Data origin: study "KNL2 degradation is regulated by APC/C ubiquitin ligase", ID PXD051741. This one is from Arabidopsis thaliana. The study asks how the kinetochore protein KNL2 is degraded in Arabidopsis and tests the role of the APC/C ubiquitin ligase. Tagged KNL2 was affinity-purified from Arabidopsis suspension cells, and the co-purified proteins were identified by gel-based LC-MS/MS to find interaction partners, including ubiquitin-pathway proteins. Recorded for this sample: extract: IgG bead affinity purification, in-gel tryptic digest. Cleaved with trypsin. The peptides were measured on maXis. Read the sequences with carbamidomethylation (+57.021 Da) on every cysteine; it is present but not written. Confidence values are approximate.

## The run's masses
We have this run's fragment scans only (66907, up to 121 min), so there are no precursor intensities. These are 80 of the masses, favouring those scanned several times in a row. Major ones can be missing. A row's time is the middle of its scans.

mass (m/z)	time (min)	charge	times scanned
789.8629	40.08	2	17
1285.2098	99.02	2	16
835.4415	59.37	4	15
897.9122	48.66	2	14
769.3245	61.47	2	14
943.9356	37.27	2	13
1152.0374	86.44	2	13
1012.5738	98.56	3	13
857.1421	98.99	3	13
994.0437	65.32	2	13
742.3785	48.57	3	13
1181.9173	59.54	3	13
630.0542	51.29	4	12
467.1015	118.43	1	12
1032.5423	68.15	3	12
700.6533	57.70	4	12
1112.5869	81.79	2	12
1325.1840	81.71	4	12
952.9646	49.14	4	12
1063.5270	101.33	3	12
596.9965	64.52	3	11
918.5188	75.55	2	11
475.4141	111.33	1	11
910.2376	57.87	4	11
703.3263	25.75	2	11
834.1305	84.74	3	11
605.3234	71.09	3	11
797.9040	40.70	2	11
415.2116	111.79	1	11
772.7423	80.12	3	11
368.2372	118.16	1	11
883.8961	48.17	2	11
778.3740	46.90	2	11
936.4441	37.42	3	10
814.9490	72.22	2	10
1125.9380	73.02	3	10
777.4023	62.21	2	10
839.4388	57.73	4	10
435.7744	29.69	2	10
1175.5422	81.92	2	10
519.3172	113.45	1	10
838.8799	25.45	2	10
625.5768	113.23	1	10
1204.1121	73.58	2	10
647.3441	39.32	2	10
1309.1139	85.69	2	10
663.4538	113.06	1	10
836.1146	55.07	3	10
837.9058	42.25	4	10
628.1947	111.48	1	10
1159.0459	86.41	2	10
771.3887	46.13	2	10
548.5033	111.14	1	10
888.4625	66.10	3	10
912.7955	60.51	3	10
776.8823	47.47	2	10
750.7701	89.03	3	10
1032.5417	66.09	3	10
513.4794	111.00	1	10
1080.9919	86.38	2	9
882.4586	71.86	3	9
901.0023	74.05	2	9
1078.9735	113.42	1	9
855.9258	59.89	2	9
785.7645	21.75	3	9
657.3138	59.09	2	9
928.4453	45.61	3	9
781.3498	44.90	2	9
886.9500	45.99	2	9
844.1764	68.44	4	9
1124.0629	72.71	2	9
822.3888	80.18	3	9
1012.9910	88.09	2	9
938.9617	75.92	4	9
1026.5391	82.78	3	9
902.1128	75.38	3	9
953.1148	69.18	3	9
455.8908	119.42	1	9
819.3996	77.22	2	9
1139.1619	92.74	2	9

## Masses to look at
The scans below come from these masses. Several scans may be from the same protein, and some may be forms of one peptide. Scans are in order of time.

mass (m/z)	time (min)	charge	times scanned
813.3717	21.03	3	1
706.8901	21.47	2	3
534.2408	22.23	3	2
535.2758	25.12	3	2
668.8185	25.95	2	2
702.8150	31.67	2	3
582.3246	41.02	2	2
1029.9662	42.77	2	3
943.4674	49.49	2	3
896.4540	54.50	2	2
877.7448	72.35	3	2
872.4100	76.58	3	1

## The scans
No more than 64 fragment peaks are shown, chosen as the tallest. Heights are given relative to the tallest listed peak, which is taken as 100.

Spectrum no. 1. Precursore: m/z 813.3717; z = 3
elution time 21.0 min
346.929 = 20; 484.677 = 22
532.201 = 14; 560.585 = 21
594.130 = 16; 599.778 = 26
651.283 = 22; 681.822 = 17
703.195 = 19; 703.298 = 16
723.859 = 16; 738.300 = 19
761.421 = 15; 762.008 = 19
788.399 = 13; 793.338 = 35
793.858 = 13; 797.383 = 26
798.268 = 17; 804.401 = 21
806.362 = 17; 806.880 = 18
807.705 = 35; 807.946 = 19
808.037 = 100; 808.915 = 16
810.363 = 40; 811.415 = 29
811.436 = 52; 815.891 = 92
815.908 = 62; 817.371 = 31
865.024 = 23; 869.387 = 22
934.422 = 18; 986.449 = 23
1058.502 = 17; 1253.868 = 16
Explained peaks: no assignments
Peptide call: no reliable match

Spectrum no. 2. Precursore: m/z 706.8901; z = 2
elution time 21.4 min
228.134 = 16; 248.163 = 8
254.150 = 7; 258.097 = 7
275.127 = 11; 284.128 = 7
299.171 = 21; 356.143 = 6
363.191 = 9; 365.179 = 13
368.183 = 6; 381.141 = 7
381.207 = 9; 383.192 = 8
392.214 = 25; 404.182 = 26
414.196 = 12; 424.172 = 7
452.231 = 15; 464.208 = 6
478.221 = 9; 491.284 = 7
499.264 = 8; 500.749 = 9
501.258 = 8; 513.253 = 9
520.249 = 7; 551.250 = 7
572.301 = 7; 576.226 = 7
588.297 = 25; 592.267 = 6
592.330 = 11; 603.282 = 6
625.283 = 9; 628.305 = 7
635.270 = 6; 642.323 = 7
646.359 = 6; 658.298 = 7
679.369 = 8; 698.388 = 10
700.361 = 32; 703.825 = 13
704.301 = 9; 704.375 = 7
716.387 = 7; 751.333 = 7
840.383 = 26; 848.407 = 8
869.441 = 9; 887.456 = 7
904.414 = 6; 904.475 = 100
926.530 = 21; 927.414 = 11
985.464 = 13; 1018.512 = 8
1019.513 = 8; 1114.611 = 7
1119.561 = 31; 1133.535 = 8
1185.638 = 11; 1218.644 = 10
Explained peaks: y5+ 588.297, y8+ 926.530, b3+ 299.171, b2+ 228.134, y11+ 1185.638, y3+ 363.191, b7-H2O+ 679.369, y2+ 248.163, y10+ 1114.611, y6+ 716.387
Peptide call: NIASTPIKPQDTK, 99%
From: Histone-lysine N-methyltransferase ASHH1 (ASHH1, Q84WW6)

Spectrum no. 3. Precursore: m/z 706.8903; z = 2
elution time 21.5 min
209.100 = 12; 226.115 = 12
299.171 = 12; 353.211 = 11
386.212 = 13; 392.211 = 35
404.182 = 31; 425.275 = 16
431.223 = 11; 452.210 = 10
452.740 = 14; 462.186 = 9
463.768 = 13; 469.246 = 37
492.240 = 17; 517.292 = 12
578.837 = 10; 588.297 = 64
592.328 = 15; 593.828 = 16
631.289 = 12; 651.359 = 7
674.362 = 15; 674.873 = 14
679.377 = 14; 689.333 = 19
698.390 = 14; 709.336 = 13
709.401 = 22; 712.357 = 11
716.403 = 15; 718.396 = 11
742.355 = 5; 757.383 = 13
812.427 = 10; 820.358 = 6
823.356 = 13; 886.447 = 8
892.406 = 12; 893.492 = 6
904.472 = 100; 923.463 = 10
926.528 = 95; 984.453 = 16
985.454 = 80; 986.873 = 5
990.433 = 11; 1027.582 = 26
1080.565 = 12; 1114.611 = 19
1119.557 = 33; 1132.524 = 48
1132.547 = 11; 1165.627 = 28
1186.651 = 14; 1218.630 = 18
The same precursor as scan 2 and at about the same time. The peaks in common include scan 2's b3+, y5+, y6+, y8+ and y10+.
Explained peaks: y8+ 926.528, y5+ 588.297, b5-H2O+ 469.246, b11+ 1165.627, y9+ 1027.582, y10+ 1114.611, y6+ 716.403, b7-H2O+ 679.377, prec-NH3++ 698.390, y8++ 463.768, b10-NH3++ 517.292, b3+ 299.171
Peptide call: NIASTPIKPQDTK, 99%
From: Histone-lysine N-methyltransferase ASHH1 (ASHH1, Q84WW6)

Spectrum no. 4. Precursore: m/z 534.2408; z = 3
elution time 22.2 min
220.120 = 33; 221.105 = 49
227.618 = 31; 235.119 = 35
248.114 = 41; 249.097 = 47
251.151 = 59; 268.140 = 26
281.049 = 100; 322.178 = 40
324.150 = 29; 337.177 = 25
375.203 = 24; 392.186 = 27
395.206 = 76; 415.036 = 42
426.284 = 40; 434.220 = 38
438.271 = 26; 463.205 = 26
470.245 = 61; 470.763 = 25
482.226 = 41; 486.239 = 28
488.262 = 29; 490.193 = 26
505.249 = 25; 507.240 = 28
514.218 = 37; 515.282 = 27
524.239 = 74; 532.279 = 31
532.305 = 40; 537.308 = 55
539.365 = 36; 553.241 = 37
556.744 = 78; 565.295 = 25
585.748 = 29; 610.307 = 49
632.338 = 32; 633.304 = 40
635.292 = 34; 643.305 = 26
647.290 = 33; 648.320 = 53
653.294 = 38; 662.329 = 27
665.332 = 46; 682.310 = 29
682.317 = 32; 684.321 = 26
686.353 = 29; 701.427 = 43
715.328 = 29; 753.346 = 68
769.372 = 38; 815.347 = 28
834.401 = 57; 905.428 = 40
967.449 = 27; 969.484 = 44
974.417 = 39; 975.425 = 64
Explained peaks: y3+ 395.206, y4+ 524.239, y8+ 974.417, y5+ 653.294, b7+ 684.321
Peptide call: SM(ox)AALHGTYEEGYR, 90%
From: Mutator-like transposase-like protein (MQK4.25, Q9FFD3)

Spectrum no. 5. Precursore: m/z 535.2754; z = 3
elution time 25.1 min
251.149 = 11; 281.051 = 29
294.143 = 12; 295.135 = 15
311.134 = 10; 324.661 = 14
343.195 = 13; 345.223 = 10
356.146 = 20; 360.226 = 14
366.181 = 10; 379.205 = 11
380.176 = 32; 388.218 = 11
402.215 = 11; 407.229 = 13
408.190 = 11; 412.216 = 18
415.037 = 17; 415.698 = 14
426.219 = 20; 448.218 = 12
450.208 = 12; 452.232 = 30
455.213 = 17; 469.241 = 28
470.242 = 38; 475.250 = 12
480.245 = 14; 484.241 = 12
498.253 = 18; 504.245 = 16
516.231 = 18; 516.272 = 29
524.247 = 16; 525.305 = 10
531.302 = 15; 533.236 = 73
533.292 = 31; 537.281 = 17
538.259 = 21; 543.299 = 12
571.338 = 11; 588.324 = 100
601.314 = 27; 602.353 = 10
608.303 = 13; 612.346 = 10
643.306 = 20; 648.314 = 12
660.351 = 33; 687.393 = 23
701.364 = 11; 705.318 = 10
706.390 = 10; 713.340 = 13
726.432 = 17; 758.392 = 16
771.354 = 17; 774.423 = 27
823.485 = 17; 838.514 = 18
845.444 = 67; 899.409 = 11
Explained peaks: y5+ 588.324, b6++ 380.176, y7+ 774.423, y6+ 687.393, y4+ 531.302, b7++ 415.698, b8-H2O++ 450.208, y7-NH3++ 379.205, b8-H2O+ 899.409, y3+ 345.223
Peptide call: DLHHQQASVGWVAR, 99%
From: Mutator-like transposase-like protein (MQK4.25, Q9FFD3)

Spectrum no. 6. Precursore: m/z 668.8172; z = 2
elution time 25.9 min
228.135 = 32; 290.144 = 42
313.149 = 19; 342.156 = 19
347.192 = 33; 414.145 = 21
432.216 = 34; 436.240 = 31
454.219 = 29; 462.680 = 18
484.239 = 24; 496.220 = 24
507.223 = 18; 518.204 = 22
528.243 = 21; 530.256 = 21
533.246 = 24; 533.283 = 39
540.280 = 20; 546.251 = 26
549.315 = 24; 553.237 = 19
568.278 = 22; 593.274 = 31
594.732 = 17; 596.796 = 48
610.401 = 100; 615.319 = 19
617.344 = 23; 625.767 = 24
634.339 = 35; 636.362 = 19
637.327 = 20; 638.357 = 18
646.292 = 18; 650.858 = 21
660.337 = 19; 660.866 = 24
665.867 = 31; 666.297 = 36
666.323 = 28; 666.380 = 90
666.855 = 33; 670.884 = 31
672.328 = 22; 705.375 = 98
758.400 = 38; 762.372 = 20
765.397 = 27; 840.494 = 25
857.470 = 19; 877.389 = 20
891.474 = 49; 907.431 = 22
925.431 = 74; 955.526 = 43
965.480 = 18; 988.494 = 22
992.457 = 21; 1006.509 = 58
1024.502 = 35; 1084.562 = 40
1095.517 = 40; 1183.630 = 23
Explained peaks: y7+ 705.375, y10+ 1006.509, y9+ 891.474, y5+ 533.283, y6+ 634.339, y3+ 347.192, y10-H2O+ 988.494
Peptide call: DSQDSVATSVAEK, 99%
From: Histone-lysine N-methyltransferase ASHH1 (ASHH1, Q84WW6)

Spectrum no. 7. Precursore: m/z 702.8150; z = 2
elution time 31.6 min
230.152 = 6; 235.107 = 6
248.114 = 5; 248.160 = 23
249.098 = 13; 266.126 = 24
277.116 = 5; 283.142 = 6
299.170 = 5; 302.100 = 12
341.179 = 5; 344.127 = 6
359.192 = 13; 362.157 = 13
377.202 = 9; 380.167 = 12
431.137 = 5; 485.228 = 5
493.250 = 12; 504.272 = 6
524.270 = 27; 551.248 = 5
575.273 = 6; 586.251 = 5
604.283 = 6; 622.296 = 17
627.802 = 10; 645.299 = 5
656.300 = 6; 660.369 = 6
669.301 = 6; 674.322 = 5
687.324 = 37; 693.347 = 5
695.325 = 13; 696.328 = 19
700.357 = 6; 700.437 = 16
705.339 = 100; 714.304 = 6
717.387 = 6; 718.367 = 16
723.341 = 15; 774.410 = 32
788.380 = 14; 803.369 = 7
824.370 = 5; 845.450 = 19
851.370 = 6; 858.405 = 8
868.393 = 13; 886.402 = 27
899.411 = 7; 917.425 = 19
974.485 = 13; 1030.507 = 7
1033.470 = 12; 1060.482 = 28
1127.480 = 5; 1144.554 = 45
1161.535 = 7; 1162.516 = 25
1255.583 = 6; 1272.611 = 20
Explained peaks: y8+ 774.410, y9+ 845.450, y10+ 974.485, y7++ 359.192, b3+ 302.100, y4+ 504.272, y7+ 717.387, y7-NH3+ 700.357, y6+ 660.369, b4+ 431.137, y13++ 645.299
Peptide call: DEGEEAGGGVESLR, 90%
From: Mutator-like transposase-like protein (MQK4.25, Q9FFD3)

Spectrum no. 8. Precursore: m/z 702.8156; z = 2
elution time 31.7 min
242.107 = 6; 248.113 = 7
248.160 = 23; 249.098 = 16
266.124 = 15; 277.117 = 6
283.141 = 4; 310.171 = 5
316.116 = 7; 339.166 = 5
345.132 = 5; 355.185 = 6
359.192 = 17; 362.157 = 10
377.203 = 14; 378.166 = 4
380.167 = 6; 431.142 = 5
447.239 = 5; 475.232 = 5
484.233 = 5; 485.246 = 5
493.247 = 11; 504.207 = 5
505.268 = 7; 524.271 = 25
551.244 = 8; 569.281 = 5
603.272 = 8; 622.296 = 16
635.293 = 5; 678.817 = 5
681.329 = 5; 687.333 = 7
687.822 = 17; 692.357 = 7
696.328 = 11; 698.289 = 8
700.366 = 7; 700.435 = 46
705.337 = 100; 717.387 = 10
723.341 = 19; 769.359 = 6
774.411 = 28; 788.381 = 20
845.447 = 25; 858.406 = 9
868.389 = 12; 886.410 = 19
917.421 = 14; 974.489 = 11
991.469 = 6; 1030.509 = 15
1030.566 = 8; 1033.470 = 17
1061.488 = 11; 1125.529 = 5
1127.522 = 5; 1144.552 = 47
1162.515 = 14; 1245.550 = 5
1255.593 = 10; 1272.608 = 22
The same precursor as scan 7 and at about the same time. Recurring here: that scan's b4+, y7+, y7++, y8+, y9+ and y10+.
Explained peaks: y8+ 774.411, y9+ 845.447, y7++ 359.192, y10+ 974.489, y7+ 717.387, y7-NH3+ 700.366, b4+ 431.142
Peptide call: DEGEEAGGGVESLR, 90%
From: Mutator-like transposase-like protein (MQK4.25, Q9FFD3)

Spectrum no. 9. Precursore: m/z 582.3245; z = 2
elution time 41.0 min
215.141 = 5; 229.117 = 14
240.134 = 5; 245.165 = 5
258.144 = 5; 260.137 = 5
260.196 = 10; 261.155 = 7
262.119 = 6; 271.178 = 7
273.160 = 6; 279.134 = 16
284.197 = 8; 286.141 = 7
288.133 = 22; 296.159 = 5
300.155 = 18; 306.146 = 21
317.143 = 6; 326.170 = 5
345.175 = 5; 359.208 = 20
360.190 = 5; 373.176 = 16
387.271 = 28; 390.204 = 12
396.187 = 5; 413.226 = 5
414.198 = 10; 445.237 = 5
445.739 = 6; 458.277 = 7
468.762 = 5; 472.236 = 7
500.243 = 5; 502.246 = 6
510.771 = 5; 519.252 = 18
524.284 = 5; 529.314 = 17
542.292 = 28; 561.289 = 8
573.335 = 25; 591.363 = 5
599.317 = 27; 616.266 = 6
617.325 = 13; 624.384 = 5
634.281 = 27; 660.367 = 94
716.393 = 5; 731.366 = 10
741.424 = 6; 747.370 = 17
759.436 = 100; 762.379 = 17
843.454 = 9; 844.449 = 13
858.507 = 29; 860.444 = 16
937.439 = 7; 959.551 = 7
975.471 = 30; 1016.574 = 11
Explained peaks: y7+ 759.436, y6+ 660.367, y8+ 858.507, y3+ 387.271, y5+ 573.335, b3-H2O+ 288.133, b3+ 306.146, y10+ 1016.574, y2-NH3+ 271.178, y9+ 959.551, ADV internal 286.141, y7-H2O+ 741.424, GTV-H2O internal 240.134, GTV internal 258.144
Peptide call: FGTVVSADVIR, 99%
From: Peptidyl-prolyl cis-trans isomerase CYP59 (CYP59, Q6Q151)

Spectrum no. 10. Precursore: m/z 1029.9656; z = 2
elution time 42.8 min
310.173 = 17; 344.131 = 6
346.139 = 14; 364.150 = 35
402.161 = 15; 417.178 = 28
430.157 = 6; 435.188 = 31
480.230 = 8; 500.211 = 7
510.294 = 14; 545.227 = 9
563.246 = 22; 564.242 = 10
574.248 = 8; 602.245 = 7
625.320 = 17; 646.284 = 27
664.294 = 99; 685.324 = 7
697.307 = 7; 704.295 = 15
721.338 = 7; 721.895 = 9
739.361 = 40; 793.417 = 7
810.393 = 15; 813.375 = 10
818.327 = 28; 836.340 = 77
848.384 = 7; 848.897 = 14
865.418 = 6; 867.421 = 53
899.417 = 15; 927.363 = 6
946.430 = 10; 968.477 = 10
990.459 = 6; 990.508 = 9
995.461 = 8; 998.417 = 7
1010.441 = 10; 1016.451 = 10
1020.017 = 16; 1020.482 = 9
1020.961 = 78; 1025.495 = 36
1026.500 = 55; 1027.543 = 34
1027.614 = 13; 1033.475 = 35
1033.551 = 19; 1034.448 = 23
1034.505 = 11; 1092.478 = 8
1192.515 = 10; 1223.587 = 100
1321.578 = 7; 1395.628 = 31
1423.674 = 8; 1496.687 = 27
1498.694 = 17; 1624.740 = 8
Explained peaks: y13+ 1223.587, b6+ 664.294, prec-H2O++ 1020.961, b8+ 836.340, y9+ 867.421, y7+ 739.361, y11+ 1025.495, b3+ 364.150, b4+ 435.188, y15+ 1395.628, b8-H2O+ 818.327, b4-H2O+ 417.178, y16+ 1496.687, b6-H2O+ 646.284, b10+ 1034.448, b5+ 563.246, y2+ 310.173, y5+ 625.320, QTGD internal 402.161, y8+ 810.393, b7-NH3+ 704.295, y4+ 510.294, b3-H2O+ 346.139, b10-H2O+ 1016.451, y10+ 968.477, b12+ 1192.515, b5-H2O+ 545.227, y17+ 1624.740, y7-H2O+ 721.338, y18++ 848.384, y14-NH3+ 1321.578
Peptide call: DFTAQTGDPTGTGAGGDSIYK, 99%
From: Peptidyl-prolyl cis-trans isomerase CYP59 (CYP59, Q6Q151)

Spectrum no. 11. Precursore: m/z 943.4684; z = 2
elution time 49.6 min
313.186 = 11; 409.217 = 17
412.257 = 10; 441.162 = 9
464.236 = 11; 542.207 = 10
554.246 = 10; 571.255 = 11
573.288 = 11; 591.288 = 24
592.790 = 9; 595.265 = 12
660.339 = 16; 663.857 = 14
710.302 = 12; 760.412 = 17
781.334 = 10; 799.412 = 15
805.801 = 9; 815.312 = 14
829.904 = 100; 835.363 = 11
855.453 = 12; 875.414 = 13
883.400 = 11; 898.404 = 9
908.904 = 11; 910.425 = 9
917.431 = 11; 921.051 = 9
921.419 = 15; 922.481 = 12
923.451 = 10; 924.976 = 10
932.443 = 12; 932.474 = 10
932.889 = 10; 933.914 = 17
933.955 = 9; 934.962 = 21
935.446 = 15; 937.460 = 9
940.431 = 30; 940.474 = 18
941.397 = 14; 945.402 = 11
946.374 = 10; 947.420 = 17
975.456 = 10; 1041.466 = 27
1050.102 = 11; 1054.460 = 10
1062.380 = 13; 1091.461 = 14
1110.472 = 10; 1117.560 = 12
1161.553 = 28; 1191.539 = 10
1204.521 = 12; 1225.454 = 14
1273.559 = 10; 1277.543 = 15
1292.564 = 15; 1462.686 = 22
Explained peaks: y14++ 829.904, y12+ 1462.686, prec-NH3++ 934.962, y6+ 760.412, y3+ 409.217, y9+ 1117.560, b8+ 898.404
Peptide call: LNPVTEDEDLHTIFSR, 90%
From: Peptidyl-prolyl cis-trans isomerase CYP59 (CYP59, Q6Q151)

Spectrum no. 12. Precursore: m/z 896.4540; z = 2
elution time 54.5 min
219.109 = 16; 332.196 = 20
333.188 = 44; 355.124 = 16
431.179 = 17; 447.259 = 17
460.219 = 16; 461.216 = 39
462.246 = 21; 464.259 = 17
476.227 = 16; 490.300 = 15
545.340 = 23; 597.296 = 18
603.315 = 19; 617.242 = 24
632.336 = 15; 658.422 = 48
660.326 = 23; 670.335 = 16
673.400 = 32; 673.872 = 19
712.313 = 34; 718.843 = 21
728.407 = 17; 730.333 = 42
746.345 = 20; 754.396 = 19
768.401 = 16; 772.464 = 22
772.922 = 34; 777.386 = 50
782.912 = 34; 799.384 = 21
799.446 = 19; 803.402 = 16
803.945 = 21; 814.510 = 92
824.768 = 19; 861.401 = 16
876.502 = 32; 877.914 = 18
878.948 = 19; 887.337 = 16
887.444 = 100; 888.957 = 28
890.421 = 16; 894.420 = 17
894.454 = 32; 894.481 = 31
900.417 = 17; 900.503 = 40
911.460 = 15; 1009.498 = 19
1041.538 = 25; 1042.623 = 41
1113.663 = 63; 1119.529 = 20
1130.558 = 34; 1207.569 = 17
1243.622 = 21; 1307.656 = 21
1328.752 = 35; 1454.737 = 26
Explained peaks: prec-H2O++ 887.444, y8-NH3++ 461.216, y13+ 1454.737, y12+ 1307.656, y9+ 1009.498, y14-H2O++ 768.401, b6+ 670.335, y4+ 490.300
Peptide call: HTVFGQIAEGFDTLTR, 90%
From: Peptidyl-prolyl cis-trans isomerase CYP59 (CYP59, Q6Q151)

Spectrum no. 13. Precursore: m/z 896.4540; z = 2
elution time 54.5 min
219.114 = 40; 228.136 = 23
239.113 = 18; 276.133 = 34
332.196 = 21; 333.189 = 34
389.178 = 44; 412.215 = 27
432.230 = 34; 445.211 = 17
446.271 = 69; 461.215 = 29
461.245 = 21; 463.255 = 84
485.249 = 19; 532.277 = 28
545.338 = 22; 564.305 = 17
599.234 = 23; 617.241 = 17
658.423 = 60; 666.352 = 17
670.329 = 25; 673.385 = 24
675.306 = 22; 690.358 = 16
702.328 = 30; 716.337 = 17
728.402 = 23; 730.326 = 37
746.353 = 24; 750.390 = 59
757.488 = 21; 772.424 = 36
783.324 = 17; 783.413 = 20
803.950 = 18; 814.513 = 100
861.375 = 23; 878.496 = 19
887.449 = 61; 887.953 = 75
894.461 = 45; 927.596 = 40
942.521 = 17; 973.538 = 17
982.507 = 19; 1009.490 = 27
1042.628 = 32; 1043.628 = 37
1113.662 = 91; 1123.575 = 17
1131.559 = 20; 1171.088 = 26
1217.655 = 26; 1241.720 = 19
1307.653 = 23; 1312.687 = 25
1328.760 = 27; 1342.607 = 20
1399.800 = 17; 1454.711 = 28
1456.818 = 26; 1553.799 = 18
Same precursor as scan 12 and at about the same time. The peaks in common include that scan's b6+, y9+, y12+ and y13+.
Explained peaks: prec-H2O++ iso1 887.953, prec-H2O++ 887.449, b13++ 702.328, y8-NH3++ 461.215, y13+ 1454.711, y9+ 1009.490, b6+ 670.329, y12+ 1307.653, b7+ 783.413, b4+ 485.249, b2+ 239.113, y14+ 1553.799
Peptide call: HTVFGQIAEGFDTLTR, 90%
From: Peptidyl-prolyl cis-trans isomerase CYP59 (CYP59, Q6Q151)

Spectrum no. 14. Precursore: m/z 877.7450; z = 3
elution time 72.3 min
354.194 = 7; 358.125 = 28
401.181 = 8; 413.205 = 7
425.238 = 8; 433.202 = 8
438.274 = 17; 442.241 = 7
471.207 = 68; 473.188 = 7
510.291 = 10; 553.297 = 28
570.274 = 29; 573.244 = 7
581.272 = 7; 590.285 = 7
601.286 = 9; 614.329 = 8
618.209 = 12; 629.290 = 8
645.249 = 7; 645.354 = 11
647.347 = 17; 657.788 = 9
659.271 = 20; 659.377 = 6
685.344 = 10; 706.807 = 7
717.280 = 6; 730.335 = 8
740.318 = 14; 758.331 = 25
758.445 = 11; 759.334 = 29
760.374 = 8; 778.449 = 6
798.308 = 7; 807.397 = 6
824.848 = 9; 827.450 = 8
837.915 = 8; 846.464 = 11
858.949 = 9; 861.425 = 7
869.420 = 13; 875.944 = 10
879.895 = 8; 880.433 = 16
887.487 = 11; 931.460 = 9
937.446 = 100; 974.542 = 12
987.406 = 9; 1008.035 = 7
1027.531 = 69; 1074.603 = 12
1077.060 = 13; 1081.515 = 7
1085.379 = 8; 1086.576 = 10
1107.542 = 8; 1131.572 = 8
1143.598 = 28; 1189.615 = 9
Explained peaks: y16++ 937.446, y10+ 1143.598, b6+ 758.331, b5+ 659.271, b6-H2O+ 740.318, PM(ox)DEE internal 618.209, y7+ 887.487, y5+ 645.354, y6+ 758.445, y9+ 1086.576, DWV internal 401.181, b4+ 473.188
Peptide call: LEDDWVPM(ox)DEELGAQELEEVIR, 90%
From: Peptidyl-prolyl cis-trans isomerase CYP59 (CYP59, Q6Q151)

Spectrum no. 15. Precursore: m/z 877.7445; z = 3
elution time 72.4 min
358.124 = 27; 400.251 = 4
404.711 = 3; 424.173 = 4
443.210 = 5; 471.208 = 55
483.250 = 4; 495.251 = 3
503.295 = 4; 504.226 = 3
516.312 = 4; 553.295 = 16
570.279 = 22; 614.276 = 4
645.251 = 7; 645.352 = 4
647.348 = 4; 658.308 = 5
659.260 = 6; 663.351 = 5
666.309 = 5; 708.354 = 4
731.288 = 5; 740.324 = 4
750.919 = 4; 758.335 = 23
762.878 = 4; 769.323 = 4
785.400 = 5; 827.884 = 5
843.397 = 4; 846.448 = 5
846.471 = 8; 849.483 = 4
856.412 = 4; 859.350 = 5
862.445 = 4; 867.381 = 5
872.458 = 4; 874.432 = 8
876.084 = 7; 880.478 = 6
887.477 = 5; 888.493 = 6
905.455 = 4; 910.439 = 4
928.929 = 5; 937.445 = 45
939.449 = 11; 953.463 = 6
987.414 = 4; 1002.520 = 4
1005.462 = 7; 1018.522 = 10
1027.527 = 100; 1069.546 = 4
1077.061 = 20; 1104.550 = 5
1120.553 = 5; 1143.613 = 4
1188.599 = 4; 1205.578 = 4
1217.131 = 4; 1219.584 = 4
Same precursor as scan 14 and at about the same time. The peaks in common include that scan's b5+, b6+, y5+, y7+, y10+ and y16++.
Explained peaks: y16++ 937.445, b6+ 758.335, b5+ 659.260, y16-NH3++ 928.929, y7+ 887.477, y5+ 645.352, prec-CH4SO+++ 856.412, y10+ 1143.613, y4+ 516.312, y9-NH3+ 1069.546, b6-H2O+ 740.324
Peptide call: LEDDWVPM(ox)DEELGAQELEEVIR, 90%
From: Peptidyl-prolyl cis-trans isomerase CYP59 (CYP59, Q6Q151)

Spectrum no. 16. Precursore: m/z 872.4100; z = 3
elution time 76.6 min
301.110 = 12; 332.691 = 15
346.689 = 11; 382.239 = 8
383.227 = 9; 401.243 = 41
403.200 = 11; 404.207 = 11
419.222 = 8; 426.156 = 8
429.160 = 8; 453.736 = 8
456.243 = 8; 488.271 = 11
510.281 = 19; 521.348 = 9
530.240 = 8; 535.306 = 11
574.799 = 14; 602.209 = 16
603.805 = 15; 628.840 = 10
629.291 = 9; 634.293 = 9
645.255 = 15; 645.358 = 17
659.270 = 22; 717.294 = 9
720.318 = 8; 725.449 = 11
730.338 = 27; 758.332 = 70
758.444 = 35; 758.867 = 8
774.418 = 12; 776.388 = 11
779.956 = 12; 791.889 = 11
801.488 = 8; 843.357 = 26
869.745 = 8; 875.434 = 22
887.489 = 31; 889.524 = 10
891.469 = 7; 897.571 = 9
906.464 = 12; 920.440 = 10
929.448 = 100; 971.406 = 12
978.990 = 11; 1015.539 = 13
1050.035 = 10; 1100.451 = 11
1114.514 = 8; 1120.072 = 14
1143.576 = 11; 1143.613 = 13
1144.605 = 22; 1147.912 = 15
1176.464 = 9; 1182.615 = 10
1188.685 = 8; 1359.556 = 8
Compared with scan 15, the neutral mass is about 16.00 Da lighter. Recurring here: scan 15's b5+, b6+, y5+, y7+ and y10+. Shifted by that mass, divided by the ion's charge: scan 15's y16++ to 929.448.
Explained peaks: y16++ 929.448, b6+ 758.332, y6+ 758.444, y7+ 887.489, a6+ 730.338, b5+ 659.270, y5+ 645.358, y8+ 1015.539, y10+ 1143.613, y17++ 978.990, y11++ 628.840, y16-H2O++ 920.440, b11+ 1359.556
Peptide call: LEDDWVPMDEELGAQELEEVIR, 90%
From: Peptidyl-prolyl cis-trans isomerase CYP59 (CYP59, Q6Q151)

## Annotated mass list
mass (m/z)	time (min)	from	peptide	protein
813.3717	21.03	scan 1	unassigned	-
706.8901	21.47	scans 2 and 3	NIASTPIKPQDTK	ASHH1
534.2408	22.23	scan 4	SM(ox)AALHGTYEEGYR	MQK4.25
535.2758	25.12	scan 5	DLHHQQASVGWVAR	MQK4.25
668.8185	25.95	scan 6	DSQDSVATSVAEK	ASHH1
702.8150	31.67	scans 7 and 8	DEGEEAGGGVESLR	MQK4.25
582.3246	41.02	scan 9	FGTVVSADVIR	CYP59
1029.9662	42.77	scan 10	DFTAQTGDPTGTGAGGDSIYK	CYP59
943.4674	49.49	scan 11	LNPVTEDEDLHTIFSR	CYP59
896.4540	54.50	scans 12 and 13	HTVFGQIAEGFDTLTR	CYP59
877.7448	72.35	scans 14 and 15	LEDDWVPM(ox)DEELGAQELEEVIR	CYP59
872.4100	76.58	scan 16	LEDDWVPMDEELGAQELEEVIR	CYP59

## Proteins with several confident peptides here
- Scans 2, 3 and 6: 2 peptides of Histone-lysine N-methyltransferase ASHH1 (ASHH1, Q84WW6). These scans cover residues 428-440 and 462-474 of its 492 residues.
- Scans 4, 5, 7 and 8: 3 peptides of Mutator-like transposase-like protein (MQK4.25, Q9FFD3). These scans cover residues 102-115, 156-169 and 535-548 of its 597 residues.
- Scans 9, 10, 11, 12, 13, 14, 15 and 16: 5 peptides of Peptidyl-prolyl cis-trans isomerase CYP59 (CYP59, Q6Q151). These scans cover residues 48-68, 123-138, 195-216 and 250-276 of its 506 residues.